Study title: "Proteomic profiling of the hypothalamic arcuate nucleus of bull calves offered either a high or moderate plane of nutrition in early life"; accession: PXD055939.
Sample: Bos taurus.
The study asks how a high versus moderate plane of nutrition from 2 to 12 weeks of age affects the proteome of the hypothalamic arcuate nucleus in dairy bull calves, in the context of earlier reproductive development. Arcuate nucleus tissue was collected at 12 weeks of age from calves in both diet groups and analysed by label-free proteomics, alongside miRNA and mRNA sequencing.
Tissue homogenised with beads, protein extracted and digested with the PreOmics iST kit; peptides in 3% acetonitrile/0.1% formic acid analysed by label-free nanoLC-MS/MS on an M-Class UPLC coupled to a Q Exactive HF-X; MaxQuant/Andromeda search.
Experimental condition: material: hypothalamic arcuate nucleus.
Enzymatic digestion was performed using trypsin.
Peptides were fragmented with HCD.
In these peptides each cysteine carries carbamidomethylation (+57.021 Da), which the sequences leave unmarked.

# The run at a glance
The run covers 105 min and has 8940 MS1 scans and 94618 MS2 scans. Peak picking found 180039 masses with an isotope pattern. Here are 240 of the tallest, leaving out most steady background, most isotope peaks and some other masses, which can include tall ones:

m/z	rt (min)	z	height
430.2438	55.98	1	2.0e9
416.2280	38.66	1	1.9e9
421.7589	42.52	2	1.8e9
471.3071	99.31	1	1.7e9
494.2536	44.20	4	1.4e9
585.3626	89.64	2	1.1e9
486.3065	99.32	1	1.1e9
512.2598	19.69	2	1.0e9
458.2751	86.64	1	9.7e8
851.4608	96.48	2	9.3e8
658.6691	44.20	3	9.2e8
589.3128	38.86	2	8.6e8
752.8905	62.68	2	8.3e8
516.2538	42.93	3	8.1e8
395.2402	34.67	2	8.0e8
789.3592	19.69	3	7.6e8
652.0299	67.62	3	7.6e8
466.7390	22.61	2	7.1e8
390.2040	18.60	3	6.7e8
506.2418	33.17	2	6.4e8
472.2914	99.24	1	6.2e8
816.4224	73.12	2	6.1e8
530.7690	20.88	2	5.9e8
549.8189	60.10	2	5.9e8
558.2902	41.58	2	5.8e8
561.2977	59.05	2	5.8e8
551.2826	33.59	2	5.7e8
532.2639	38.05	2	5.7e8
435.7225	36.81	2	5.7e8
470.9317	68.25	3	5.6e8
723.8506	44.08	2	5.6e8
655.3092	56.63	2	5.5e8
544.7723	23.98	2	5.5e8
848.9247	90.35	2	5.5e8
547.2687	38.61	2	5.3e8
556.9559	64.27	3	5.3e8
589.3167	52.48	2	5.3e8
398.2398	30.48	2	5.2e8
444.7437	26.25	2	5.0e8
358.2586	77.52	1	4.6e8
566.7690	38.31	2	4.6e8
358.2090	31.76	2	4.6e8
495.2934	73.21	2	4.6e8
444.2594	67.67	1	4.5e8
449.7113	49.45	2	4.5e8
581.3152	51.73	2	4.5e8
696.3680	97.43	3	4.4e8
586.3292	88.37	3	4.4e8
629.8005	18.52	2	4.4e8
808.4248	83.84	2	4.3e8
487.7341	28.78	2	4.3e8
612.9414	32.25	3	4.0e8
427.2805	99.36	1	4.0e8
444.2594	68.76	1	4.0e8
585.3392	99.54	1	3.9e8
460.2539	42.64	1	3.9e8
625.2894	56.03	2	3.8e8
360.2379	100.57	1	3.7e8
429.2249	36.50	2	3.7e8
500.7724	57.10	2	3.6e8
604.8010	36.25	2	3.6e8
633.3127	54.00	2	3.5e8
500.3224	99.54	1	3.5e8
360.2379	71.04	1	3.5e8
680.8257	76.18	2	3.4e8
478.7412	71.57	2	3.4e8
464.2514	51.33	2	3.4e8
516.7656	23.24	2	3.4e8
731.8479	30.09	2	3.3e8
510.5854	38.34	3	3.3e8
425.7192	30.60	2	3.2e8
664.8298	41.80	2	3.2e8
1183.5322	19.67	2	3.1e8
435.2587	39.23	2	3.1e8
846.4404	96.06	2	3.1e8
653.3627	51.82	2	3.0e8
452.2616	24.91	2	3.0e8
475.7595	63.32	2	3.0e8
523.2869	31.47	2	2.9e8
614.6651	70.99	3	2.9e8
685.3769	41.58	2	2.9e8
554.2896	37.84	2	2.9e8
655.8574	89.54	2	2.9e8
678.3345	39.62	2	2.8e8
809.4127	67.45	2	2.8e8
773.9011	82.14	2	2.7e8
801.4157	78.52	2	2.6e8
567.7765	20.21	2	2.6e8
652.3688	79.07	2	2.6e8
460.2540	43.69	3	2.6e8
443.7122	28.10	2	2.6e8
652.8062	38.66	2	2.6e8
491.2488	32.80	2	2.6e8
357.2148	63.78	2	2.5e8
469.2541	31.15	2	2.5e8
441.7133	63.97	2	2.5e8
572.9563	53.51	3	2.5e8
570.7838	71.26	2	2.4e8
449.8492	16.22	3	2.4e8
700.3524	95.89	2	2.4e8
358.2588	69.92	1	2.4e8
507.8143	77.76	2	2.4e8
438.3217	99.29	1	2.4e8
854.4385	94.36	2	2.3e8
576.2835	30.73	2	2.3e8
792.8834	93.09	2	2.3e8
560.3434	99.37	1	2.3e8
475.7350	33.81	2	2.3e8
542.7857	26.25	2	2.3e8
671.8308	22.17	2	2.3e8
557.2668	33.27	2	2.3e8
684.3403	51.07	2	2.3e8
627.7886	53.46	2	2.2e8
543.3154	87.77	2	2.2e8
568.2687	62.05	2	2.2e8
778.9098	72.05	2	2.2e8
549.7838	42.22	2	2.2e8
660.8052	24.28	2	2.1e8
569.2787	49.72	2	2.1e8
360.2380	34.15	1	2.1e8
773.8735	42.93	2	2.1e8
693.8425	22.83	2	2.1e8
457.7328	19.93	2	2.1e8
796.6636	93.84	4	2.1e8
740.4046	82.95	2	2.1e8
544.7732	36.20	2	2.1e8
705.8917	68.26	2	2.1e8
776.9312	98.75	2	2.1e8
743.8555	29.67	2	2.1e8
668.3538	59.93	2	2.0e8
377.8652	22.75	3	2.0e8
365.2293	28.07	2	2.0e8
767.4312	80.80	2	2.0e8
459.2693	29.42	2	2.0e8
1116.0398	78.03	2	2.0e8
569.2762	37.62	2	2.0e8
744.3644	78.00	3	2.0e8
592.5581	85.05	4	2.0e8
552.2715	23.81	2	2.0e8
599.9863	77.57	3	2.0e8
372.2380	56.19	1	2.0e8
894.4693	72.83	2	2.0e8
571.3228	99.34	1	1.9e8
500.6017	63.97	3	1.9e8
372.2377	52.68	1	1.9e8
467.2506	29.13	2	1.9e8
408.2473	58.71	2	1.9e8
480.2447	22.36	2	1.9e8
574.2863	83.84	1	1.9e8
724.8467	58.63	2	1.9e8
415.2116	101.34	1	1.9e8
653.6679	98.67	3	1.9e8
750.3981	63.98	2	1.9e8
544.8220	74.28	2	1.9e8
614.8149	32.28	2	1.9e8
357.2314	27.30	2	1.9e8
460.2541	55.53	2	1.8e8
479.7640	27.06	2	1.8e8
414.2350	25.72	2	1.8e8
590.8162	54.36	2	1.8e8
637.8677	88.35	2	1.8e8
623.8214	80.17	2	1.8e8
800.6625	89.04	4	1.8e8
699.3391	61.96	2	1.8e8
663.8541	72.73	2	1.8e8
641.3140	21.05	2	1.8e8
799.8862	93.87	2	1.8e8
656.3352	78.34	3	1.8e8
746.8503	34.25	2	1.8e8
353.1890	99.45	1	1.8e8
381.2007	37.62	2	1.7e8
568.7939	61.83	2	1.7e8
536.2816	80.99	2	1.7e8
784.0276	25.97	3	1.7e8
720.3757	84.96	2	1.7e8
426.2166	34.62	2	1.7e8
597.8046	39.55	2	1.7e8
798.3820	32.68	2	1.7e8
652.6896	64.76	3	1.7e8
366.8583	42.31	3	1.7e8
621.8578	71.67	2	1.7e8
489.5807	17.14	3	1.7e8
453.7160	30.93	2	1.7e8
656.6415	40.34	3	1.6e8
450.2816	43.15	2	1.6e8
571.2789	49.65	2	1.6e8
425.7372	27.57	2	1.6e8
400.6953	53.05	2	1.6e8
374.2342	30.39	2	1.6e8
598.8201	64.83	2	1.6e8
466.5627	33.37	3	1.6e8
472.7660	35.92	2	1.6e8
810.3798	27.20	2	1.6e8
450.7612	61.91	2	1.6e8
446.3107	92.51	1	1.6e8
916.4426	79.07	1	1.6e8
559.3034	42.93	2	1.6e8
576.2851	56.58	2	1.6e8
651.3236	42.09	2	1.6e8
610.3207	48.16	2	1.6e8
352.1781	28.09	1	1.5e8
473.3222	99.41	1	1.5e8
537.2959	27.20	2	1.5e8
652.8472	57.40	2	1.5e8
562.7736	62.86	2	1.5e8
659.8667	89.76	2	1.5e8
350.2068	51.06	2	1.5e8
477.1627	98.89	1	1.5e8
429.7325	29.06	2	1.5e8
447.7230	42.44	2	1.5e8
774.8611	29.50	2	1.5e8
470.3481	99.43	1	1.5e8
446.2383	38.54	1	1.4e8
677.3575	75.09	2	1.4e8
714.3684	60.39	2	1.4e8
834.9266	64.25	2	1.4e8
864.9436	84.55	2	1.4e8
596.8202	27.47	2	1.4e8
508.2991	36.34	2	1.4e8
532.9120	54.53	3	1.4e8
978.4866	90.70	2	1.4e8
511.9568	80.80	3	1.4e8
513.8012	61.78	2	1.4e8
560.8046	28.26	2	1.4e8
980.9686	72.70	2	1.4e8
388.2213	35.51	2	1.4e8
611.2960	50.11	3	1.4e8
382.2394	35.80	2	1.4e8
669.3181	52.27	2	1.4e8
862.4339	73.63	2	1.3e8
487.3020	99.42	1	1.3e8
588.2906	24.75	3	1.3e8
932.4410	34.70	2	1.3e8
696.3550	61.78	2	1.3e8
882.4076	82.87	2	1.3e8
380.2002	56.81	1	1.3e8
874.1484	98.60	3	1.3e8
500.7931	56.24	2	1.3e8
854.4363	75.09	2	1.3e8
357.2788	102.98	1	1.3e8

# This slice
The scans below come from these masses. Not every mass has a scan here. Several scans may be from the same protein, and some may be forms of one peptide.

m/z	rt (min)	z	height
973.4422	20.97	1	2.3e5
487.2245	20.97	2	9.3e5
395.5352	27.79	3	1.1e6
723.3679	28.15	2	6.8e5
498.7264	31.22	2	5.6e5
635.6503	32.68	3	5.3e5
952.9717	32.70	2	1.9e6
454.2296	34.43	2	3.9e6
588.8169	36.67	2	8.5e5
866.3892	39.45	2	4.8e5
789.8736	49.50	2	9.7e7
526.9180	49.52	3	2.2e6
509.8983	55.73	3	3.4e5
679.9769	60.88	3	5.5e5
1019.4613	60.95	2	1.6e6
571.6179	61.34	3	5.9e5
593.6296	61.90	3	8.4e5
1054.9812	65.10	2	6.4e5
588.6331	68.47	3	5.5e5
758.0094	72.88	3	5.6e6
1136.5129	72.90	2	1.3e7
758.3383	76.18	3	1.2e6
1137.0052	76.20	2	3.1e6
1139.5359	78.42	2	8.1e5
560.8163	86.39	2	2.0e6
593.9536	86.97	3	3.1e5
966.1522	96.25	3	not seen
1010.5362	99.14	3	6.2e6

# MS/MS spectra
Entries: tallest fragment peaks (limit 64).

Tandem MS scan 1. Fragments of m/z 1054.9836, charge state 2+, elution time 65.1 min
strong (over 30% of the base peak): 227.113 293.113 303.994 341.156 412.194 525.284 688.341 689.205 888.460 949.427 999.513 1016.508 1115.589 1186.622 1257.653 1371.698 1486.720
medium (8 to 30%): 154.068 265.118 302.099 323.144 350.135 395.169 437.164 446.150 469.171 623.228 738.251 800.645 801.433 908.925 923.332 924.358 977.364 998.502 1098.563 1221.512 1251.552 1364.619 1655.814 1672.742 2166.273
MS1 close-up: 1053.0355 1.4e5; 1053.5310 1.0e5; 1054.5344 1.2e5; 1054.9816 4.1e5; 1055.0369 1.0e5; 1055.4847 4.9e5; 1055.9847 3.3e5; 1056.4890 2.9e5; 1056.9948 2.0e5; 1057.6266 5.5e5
ID: YEGSGEDGGAAVQSLYIANHA (99%)
From: Fructose-bisphosphate aldolase (ALDOC, A0A3S5ZPB0)
Annotation: 227.113: y2, 341.156: y3, 412.194: y4, 525.284: y5, 688.341: y6, 801.433: y7, 888.460: y8, 1016.508: y9, 1115.589: y10, 1186.622: y11, 1257.653: y12, 1371.698: y14, 1486.720: y15, 908.925: y19^2, 293.113: b2, 350.135: b3, 437.164: b4, 623.228: b6, 738.251: b7, 923.332: b10, 1221.512: b13, 323.144: y3-H2O, 395.169: y4-NH3, 998.502: y9-H2O, 1098.563: y10-NH3, 265.118: a2, 302.099: int GED

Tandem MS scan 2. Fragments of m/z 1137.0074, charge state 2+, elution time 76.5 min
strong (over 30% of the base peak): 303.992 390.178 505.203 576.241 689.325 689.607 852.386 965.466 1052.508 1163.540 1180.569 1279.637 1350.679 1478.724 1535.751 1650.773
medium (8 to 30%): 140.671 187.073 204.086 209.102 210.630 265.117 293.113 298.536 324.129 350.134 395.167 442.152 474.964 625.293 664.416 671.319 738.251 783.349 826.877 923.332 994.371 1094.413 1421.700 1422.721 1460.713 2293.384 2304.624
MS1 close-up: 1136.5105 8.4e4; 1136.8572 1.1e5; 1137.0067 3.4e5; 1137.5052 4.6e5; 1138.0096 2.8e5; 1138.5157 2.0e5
Against scan 1, this peptide measures about 164.05 Da heavier. Recurring here: that scan's b2, b3, b7 and b10. Moved by the same mass: scan 1's y3 to 505.203 (y4 here), y4 to 576.241 (y5 here), y5 to 689.325 (y6 here), y6 to 852.386 (y7 here), y7 to 965.466 (y8 here).
ID: YEGSGEDGGAAVQSLYIAN(+0.98)HAY (99%)
From: Fructose-bisphosphate aldolase (ALDOC, A0A3S5ZPB0)
Annotation: 390.178: y3, 505.203: y4, 576.241: y5, 689.325: y6, 852.386: y7, 965.466: y8, 1052.508: y9, 1180.569: y10, 1279.637: y11, 1350.679: y12, 1421.700: y13, 1478.724: y14, 1535.751: y15, 1650.773: y16, 293.113: b2, 350.134: b3, 738.251: b7, 923.332: b10, 994.371: b11, 1163.540: y10-NH3, 1460.713: y14-H2O, 265.117: a2, 209.102: int HA, 324.129: int AN(+0.98)H, 395.167: int AN(+0.98)HA

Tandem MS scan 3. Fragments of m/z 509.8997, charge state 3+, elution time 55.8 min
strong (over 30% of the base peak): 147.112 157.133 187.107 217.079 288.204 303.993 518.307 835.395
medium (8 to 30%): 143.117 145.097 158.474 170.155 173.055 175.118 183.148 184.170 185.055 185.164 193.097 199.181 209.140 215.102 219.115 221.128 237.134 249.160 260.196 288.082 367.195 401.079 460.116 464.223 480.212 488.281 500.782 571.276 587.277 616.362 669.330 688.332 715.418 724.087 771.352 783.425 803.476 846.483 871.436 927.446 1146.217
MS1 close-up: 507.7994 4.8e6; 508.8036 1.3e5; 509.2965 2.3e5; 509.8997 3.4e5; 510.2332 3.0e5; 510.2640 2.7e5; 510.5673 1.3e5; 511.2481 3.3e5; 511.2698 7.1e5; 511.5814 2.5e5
ID: DGDVDVGSGHWDLR (90%)
From: Diacylglycerol O-acyltransferase 1 (DGAT1, Q8MK44)
Annotation: 175.118: y1, 288.204: y2, 927.446: y8, 464.223: y8^2, 571.276: y10^2, 173.055: b2, 288.082: b3

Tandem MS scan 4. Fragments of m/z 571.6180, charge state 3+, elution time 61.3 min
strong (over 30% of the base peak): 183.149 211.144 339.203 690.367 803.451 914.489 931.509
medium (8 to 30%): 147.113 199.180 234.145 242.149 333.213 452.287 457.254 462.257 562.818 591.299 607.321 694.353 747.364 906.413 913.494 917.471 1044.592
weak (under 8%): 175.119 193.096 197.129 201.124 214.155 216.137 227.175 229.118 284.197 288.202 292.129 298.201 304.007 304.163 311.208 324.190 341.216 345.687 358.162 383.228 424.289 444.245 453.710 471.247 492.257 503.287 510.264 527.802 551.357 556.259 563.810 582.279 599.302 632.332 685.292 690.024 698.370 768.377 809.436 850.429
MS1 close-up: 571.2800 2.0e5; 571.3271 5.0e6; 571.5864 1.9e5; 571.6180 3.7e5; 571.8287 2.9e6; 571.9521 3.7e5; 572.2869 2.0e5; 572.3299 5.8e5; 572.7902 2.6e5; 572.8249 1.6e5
ID: YTYHINNISPSFTR (90%)
From: NADH-ubiquinone oxidoreductase chain 4 (MT-ND4, P03910)
Annotation: 175.119: y1, 510.264: y4, 607.321: y5, 304.163: y5^2, 694.353: y6, 906.413: b7, 453.710: b7^2, 492.257: y4-H2O

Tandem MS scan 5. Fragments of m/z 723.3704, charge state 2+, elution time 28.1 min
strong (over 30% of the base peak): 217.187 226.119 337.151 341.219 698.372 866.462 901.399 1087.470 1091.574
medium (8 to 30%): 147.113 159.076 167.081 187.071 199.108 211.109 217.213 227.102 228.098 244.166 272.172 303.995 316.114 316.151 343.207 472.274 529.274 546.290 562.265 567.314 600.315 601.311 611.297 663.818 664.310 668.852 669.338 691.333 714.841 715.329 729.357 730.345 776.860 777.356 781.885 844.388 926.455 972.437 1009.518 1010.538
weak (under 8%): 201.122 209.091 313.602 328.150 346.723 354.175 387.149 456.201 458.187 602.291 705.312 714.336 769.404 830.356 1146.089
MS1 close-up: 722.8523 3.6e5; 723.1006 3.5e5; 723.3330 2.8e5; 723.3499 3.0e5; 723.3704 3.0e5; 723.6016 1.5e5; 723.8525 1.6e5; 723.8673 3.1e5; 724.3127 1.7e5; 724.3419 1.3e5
ID: EPQPQPAPEPVEK (99%)
From: Telomeric repeat-binding factor 2 (TERF2, A0AAA9SI19)
Annotation: 147.113: y1, 472.274: y4, 698.372: y6, 769.404: y7, 866.462: y8, 1091.574: y10, 546.290: y10^2, 227.102: b2, 209.091: b2-H2O, 337.151: b3-H2O, 562.265: b5-H2O, 730.345: b7-H2O, 199.108: a2, 354.175: int QPQ

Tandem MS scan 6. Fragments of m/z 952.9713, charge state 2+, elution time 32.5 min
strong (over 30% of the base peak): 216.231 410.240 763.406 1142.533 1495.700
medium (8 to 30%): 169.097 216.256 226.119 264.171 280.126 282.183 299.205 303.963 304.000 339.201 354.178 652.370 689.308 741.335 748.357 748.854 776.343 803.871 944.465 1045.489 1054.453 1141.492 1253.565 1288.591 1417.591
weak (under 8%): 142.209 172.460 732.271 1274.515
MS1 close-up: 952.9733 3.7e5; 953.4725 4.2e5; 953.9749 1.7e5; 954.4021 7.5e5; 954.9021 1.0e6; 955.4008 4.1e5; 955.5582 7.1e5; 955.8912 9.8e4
ID: APLQPQQPPATSPGSGDEK (90%)
From: 26S proteasome non-ATPase regulatory subunit 2 (PSMD2, P56701)
Annotation: 689.308: y7, 776.343: y8, 1045.489: y11, 1142.533: y12, 1495.700: y15, 748.357: y15^2, 169.097: b2, 282.183: b3, 410.240: b4, 763.406: b7, 1253.565: y13-NH3, 803.871: y16-NH3^2, 264.171: b3-H2O, 944.465: p-NH3^2, 226.119: int QP, 339.201: int PLQ, 354.178: int QPQ, 748.854: y15^2 13C

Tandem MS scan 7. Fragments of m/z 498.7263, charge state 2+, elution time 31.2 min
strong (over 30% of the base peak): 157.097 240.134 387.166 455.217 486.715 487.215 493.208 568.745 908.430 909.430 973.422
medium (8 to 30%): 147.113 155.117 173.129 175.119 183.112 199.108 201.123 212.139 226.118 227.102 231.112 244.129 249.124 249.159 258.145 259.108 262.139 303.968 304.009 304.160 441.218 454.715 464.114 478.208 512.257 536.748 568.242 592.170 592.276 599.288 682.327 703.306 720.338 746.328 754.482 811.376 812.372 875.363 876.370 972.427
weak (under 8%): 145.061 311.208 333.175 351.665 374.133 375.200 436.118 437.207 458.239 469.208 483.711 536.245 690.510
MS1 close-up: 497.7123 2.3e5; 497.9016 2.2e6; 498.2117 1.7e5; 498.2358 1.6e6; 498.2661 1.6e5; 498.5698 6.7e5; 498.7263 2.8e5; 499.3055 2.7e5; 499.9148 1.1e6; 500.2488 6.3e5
ID: EFQVCADK (99%)
From: Armadillo repeat-containing X-linked protein 3 (ARMCX3, E1BE36)
Annotation: 147.113: y1, 262.139: y2, 333.175: y3, 493.208: y4, 592.276: y5, 720.338: y6, 244.129: y2-H2O, 703.306: y6-NH3, 351.665: y6-H2O^2, 259.108: b2-H2O, 387.166: b3-H2O, 487.215: b4-NH3, 249.124: a2, 375.200: int FQV

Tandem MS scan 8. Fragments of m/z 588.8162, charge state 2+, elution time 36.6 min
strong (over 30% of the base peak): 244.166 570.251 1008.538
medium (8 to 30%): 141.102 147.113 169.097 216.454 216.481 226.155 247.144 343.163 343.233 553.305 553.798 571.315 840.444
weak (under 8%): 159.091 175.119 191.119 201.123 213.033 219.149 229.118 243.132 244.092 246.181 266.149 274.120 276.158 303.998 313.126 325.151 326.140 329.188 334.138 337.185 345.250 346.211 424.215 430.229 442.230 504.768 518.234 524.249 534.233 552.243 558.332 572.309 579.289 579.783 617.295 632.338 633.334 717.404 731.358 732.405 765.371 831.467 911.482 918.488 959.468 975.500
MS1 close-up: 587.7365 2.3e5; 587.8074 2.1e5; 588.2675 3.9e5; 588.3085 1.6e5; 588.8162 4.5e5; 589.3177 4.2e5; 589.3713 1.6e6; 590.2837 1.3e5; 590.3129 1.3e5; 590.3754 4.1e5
ID: APPAPEALGPEK (99%)
From: Scavenger receptor class F member 2 (SCARF2, E1B9M8)
Annotation: 147.113: y1, 276.158: y2, 430.229: y4, 840.444: y8, 911.482: y9, 1008.538: y10, 504.768: y10^2, 553.305: y11^2, 169.097: b2, 266.149: b3, 337.185: b4, 141.102: a2

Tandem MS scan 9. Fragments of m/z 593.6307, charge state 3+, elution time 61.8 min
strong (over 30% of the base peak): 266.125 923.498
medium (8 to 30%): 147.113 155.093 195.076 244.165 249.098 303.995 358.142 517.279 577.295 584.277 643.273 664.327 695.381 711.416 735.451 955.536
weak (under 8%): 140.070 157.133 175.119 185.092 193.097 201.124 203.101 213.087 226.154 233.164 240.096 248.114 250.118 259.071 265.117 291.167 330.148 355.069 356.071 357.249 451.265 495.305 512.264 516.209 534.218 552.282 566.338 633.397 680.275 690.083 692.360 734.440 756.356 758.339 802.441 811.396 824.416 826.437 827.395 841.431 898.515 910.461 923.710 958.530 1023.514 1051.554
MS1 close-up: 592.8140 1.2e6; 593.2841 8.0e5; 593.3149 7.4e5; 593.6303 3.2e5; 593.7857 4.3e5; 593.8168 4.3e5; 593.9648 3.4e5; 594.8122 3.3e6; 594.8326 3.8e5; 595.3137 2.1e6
ID: RPLQAEEQALSM(+15.99)DFK (90%)
From: Transmembrane ascorbate-dependent reductase CYB561 (CYB561, P10897)
Annotation: 147.113: y1, 643.273: y5, 756.356: y6, 827.395: y7, 495.305: b4, 566.338: b5, 695.381: b6, 824.416: b7, 1023.514: b9, 512.264: b9^2, 692.360: y6-CH4SO, 175.119: b3-H2O^2

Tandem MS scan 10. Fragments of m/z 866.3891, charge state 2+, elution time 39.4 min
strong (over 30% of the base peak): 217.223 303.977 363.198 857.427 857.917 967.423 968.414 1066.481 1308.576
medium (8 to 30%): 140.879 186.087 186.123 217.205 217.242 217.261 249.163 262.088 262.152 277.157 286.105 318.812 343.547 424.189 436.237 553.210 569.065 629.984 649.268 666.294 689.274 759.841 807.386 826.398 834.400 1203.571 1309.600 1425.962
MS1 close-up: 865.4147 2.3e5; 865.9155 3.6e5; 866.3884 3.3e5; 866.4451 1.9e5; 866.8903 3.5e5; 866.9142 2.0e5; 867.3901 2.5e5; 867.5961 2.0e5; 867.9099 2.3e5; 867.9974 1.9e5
ID: IYM(+15.99)NQVCDDTITSR (99%)
From: Armadillo repeat-containing X-linked protein 3 (ARMCX3, E1BE36)
Annotation: 262.152: y2, 363.198: y3, 807.386: y7, 967.423: y8, 1066.481: y9, 1308.576: y11, 277.157: b2, 424.189: b3, 666.294: b5, 649.268: b5-NH3, 249.163: a2, 553.210: int YM(+15.99)NQ

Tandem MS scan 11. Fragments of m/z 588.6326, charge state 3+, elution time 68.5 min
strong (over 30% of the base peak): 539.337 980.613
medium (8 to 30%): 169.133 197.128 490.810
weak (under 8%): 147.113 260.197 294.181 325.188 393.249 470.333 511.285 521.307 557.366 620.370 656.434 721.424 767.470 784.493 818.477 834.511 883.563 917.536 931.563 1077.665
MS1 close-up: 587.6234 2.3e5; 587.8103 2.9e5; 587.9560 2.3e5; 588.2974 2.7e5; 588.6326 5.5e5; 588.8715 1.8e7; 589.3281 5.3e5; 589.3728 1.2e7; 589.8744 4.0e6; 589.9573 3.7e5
ID: RPLQAEEQALSMDFK at M+1 (25%)
From: Transmembrane ascorbate-dependent reductase CYB561 (CYB561, P10897), if the peptide is right
Annotation: 147.113: y1, 294.181: y2

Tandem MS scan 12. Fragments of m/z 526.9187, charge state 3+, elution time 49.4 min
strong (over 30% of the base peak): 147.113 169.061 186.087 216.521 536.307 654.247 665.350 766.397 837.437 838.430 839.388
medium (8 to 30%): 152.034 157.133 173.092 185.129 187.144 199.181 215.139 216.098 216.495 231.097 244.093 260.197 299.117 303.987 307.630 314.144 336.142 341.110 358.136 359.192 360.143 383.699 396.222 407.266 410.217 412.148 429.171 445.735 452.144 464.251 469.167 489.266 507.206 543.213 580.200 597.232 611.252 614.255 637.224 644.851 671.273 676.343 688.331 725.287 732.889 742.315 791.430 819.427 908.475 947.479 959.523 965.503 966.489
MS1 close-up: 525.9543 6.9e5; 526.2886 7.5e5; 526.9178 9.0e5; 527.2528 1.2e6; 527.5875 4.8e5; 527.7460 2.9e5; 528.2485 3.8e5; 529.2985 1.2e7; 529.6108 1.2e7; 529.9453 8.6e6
ID: GQQDNAGAATEEFIK (99%)
From: Fructose-bisphosphate aldolase (ALDOC, A0A3S5ZPB0)
Annotation: 147.113: y1, 260.197: y2, 407.266: y3, 536.307: y4, 665.350: y5, 766.397: y6, 383.699: y6^2, 837.437: y7, 908.475: y8, 965.503: y9, 186.087: b2, 314.144: b3, 429.171: b4, 543.213: b5, 614.255: b6, 671.273: b7, 742.315: b8, 819.427: y7-H2O, 410.217: y7-H2O^2, 445.735: y8-H2O^2, 947.479: y9-H2O, 688.331: y13-H2O^2, 169.061: b2-NH3, 412.148: b4-NH3, 597.232: b6-NH3, 654.247: b7-NH3, 725.287: b8-NH3, 173.092: int AT, 216.098: int QD-CO, 231.097: int TE, 244.093: int QD, 358.136: int QDN, 360.143: int TEE, 507.206: int TEEF

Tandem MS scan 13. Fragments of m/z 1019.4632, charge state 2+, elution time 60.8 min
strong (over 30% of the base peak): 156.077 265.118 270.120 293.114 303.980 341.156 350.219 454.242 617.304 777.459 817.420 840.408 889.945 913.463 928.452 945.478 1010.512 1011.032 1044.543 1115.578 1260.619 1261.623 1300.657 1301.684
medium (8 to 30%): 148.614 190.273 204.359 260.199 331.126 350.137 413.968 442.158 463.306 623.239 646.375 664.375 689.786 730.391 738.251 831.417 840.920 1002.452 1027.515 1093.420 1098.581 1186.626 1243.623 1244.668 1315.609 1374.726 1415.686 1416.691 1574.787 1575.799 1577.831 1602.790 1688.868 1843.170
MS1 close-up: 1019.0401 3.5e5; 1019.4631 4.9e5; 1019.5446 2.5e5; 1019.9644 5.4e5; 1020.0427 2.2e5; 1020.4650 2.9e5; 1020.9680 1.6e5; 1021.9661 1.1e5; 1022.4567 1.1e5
Relative to scan 1, the neutral mass is about 71.04 Da lighter. Shared peaks include scan 1's b2, b3, b6 and b7. Shifted by that mass: scan 1's y2 to 156.077 (y1 here), y3 to 270.120 (y2 here), y4 to 341.156 (y3 here), y5 to 454.242 (y4 here), y6 to 617.304 (y5 here).
ID: YEGSGEDGGAAVQSLYIANH (99%)
From: Fructose-bisphosphate aldolase (ALDOC, A0A3S5ZPB0)
Annotation: 156.077: y1, 270.120: y2, 341.156: y3, 454.242: y4, 617.304: y5, 730.391: y6, 817.420: y7, 945.478: y8, 1044.543: y9, 1115.578: y10, 1186.626: y11, 1243.623: y12, 1300.657: y13, 1415.686: y14, 293.114: b2, 350.137: b3, 623.239: b6, 738.251: b7, 928.452: y8-NH3, 1027.515: y9-NH3, 265.118: a2, 331.126: int EGSG, 1416.691: y14 13C

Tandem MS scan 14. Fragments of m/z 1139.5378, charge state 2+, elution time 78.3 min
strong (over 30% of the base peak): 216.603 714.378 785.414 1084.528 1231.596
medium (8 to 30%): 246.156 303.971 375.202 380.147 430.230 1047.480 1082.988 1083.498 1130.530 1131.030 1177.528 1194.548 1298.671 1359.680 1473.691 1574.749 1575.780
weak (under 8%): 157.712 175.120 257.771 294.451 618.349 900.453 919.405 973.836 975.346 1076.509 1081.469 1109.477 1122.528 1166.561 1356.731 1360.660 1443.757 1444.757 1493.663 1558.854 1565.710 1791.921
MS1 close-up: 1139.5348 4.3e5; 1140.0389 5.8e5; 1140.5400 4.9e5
ID: LPDGSSFTNQFPSDAPLEEAR (99%)
From: UBX domain-containing protein 4 (UBXN4, Q3ZBU9)
Annotation: 175.120: y1, 246.156: y2, 375.202: y3, 714.378: y6, 785.414: y7, 900.453: y8, 1084.528: y10, 1231.596: y11, 1359.680: y12, 1473.691: y13, 1574.749: y14, 1082.988: y20^2, 919.405: b9, 1047.480: b10, 1194.548: b11, 1493.663: b14, 1177.528: b11-NH3, 1130.530: p-H2O^2, 1131.030: p-NH3^2, 1083.498: y20^2 13C

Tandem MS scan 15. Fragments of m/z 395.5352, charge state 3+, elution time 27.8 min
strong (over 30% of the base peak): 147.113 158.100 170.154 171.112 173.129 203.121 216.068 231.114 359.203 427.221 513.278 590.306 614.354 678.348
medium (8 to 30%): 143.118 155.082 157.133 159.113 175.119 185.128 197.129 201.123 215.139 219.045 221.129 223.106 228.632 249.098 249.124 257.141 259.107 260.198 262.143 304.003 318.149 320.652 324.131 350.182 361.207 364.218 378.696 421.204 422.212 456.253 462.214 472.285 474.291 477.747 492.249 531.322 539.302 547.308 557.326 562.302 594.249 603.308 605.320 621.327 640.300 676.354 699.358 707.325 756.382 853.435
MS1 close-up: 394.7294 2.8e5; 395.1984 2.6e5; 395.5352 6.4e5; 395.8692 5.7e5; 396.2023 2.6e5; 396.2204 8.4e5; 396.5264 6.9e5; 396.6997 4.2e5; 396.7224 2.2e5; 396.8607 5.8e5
ID: MVTPGHACAIK (99%)
From: Fructose-bisphosphate aldolase (ALDOC, A0A3S5ZPB0)
Annotation: 147.113: y1, 260.198: y2, 562.302: y5, 699.358: y6, 350.182: y6^2, 756.382: y7, 378.696: y7^2, 853.435: y8, 427.221: y8^2, 477.747: y9^2, 231.114: b2, 203.121: a2, 594.249: int PGHACA

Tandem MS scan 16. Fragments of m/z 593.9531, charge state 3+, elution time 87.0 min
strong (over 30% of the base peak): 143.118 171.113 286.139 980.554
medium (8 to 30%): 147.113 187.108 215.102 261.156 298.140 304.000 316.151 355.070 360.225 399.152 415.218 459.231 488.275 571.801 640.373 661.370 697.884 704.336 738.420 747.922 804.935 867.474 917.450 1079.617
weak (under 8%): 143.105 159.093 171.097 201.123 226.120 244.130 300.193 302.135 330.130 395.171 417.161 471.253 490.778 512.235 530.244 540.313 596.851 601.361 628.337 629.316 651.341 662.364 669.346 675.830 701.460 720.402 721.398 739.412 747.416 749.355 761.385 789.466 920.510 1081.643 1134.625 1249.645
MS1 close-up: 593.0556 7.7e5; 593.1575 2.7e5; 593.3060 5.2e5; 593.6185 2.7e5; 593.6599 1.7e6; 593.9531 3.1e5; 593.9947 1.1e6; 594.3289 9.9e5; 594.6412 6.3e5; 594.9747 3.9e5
ID: no confident match
A peptide near this m/z would explain some peaks: GLDVDSLVIEHIQVNK (3+, m/z 593.66): 147.113: y1, 171.113: b2, 261.156: y2, 286.139: b3, 360.225: y3, 738.420: y6, 867.474: y7, 980.554: y8, 1079.617: y9

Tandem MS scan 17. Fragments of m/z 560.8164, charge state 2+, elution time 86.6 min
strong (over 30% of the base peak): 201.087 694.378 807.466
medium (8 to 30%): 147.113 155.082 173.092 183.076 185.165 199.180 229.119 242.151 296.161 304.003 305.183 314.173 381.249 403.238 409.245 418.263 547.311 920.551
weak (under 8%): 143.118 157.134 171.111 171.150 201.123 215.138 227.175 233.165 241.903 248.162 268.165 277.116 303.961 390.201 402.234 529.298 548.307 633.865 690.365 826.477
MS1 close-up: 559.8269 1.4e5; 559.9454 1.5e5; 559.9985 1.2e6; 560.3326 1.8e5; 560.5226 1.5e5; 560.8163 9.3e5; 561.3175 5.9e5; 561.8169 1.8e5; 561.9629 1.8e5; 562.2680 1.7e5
ID: EALLFELGTK (99%)
From: Transmembrane ascorbate-dependent reductase CYB561 (CYB561, P10897)
Annotation: 147.113: y1, 248.162: y2, 305.183: y3, 418.263: y4, 547.311: y5, 694.378: y6, 807.466: y7, 920.551: y8, 201.087: b2, 314.173: b3, 529.298: y5-H2O, 183.076: b2-H2O, 296.161: b3-H2O, 409.245: b4-H2O, 173.092: a2, 199.180: int LL-CO, 227.175: int LL, 390.201: int LFE

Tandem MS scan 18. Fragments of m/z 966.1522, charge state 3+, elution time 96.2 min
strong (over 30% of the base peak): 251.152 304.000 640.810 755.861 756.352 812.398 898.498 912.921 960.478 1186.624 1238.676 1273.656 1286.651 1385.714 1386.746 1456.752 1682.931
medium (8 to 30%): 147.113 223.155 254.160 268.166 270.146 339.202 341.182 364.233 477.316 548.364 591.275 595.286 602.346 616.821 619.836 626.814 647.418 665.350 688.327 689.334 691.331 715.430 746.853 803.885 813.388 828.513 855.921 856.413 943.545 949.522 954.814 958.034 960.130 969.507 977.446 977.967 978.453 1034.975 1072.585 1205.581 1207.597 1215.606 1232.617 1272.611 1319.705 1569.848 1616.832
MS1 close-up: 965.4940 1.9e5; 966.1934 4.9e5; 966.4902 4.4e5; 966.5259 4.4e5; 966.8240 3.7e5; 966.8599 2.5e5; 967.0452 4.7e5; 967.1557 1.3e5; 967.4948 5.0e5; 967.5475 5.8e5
ID: PRPEDKDDLDVTELSNEDLLDQLVK (99%)
From: Thymopoietin (TMPO, F1MCA8)
Annotation: 147.113: y1, 602.346: y5, 715.430: y6, 828.513: y7, 943.545: y8, 1072.585: y9, 1186.624: y10, 1273.656: y11, 1386.746: y12, 1616.832: y14, 254.160: b2, 595.286: b5, 591.275: b10^2, 640.810: b11^2, 691.331: b12^2, 755.861: b13^2, 812.398: b14^2, 855.921: b15^2, 912.921: b16^2, 977.446: b17^2, 1034.975: b18^2, 1205.581: b21^2, 746.853: b13-H2O^2, 803.885: b14-NH3^2, 960.130: p-H2O^3, 960.478: p-NH3^3

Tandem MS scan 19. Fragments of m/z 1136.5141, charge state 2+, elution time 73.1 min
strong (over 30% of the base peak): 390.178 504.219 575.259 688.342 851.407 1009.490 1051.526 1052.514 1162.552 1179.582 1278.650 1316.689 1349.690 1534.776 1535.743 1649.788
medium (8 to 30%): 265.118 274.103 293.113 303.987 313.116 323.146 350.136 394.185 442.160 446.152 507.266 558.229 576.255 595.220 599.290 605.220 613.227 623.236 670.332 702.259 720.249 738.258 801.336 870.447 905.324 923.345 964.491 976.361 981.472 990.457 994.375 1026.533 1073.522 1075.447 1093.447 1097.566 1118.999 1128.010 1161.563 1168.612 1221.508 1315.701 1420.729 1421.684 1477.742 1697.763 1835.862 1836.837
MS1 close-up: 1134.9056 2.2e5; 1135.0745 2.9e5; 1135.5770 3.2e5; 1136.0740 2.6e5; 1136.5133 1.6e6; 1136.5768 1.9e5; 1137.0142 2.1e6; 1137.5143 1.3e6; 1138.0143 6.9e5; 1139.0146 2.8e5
Relative to scan 2, the neutral mass is about 0.99 Da lighter. The peaks in common include that scan's b2, b3, b7, b10, b11 and y3. Shifted by that mass: that scan's y4 to 504.219, y5 to 575.259, y6 to 688.342, y7 to 851.407, y8 to 964.491.
ID: YEGSGEDGGAAVQSLYIANHAY (99%)
From: Fructose-bisphosphate aldolase (ALDOC, A0A3S5ZPB0)
Annotation: 390.178: y3, 504.219: y4, 575.259: y5, 688.342: y6, 851.407: y7, 964.491: y8, 1051.526: y9, 1179.582: y10, 1278.650: y11, 1349.690: y12, 1420.729: y13, 1477.742: y14, 1534.776: y15, 1649.788: y16, 1835.862: y18, 990.457: y20^2, 293.113: b2, 350.136: b3, 623.236: b6, 738.258: b7, 923.345: b10, 994.375: b11, 1093.447: b12, 1221.508: b13, 1697.763: b17, 558.229: y5-NH3, 1161.563: y10-H2O, 1162.552: y10-NH3, 981.472: y20-H2O^2, 605.220: b6-H2O, 720.249: b7-H2O, 905.324: b10-H2O, 976.361: b11-H2O, 1075.447: b12-H2O, 265.118: a2, 1128.010: p-NH3^2, 274.103: int EGS, 323.146: int ANH, 394.185: int ANHA

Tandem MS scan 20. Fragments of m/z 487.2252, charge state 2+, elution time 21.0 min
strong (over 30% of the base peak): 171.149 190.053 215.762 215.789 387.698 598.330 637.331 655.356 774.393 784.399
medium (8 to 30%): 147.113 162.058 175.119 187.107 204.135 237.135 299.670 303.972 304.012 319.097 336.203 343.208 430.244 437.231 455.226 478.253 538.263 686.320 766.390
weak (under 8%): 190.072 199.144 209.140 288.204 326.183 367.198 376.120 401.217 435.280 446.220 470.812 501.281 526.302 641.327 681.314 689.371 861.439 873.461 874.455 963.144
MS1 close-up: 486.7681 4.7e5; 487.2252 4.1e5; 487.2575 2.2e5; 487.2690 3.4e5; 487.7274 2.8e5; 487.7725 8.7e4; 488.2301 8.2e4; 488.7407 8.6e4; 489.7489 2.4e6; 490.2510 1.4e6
ID: (+42.01)-M(+15.99)EGPASPAR (99%)
From: Transmembrane ascorbate-dependent reductase CYB561 (CYB561, P10897)
Annotation: 175.119: y1, 343.208: y3, 430.244: y4, 501.281: y5, 598.330: y6, 299.670: y6^2, 655.356: y7, 784.399: y8, 190.053: b1, 319.097: b2, 376.120: b3, 326.183: y3-NH3, 766.390: y8-H2O, 162.058: a1, 455.226: p-CH4SO^2

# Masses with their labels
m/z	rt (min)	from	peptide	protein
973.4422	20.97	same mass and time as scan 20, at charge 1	(+42.01)-M(+15.99)EGPASPAR	CYB561
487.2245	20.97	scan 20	(+42.01)-M(+15.99)EGPASPAR	CYB561
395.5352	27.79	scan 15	MVTPGHACAIK	ALDOC
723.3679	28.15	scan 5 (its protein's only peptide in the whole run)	EPQPQPAPEPVEK	TERF2 (rests on one peptide)
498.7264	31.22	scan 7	EFQVCADK	ARMCX3
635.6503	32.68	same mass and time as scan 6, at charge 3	APLQPQQPPATSPGSGDEK	PSMD2
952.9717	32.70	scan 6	APLQPQQPPATSPGSGDEK	PSMD2
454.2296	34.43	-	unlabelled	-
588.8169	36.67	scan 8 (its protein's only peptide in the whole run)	APPAPEALGPEK	SCARF2 (rests on one peptide)
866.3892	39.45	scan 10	IYM(+15.99)NQVCDDTITSR	ARMCX3
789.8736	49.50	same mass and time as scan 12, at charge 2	GQQDNAGAATEEFIK	ALDOC
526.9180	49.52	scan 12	GQQDNAGAATEEFIK	ALDOC
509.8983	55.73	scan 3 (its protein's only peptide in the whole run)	DGDVDVGSGHWDLR	DGAT1 (rests on one peptide)
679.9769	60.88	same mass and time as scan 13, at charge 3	YEGSGEDGGAAVQSLYIANH	ALDOC
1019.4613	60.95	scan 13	YEGSGEDGGAAVQSLYIANH	ALDOC
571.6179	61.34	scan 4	YTYHINNISPSFTR	MT-ND4
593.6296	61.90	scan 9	RPLQAEEQALSM(+15.99)DFK	CYB561
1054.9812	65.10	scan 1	YEGSGEDGGAAVQSLYIANHA	ALDOC
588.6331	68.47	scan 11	RPLQAEEQALSMDFK at M+1 (only a guess)	CYB561, if the peptide is right
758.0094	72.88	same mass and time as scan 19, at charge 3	YEGSGEDGGAAVQSLYIANHAY	ALDOC
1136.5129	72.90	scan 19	YEGSGEDGGAAVQSLYIANHAY	ALDOC
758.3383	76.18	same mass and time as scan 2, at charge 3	YEGSGEDGGAAVQSLYIAN(+0.98)HAY	ALDOC
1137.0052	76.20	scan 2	YEGSGEDGGAAVQSLYIAN(+0.98)HAY	ALDOC
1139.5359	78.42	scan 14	LPDGSSFTNQFPSDAPLEEAR	UBXN4
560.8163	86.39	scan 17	EALLFELGTK	CYB561
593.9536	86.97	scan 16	unlabelled	-
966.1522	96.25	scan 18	PRPEDKDDLDVTELSNEDLLDQLVK	TMPO
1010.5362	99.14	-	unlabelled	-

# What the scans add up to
- Scans 1, 2, 12, 13, 15 and 19: 5 peptides of Fructose-bisphosphate aldolase (ALDOC, A0A3S5ZPB0). These scans cover residues 379-389, 462-476 and 489-510 of its 510 residues.
- Scans 7 and 10: 2 peptides of Armadillo repeat-containing X-linked protein 3 (ARMCX3, E1BE36). These scans cover residues 202-215 and 339-346 of its 379 residues.
- Scans 9, 17 and 20: 3 peptides of Transmembrane ascorbate-dependent reductase CYB561 (CYB561, P10897). These scans cover residues 1-9, 182-191 and 227-241 of its 252 residues. Scan 11 may belong here too.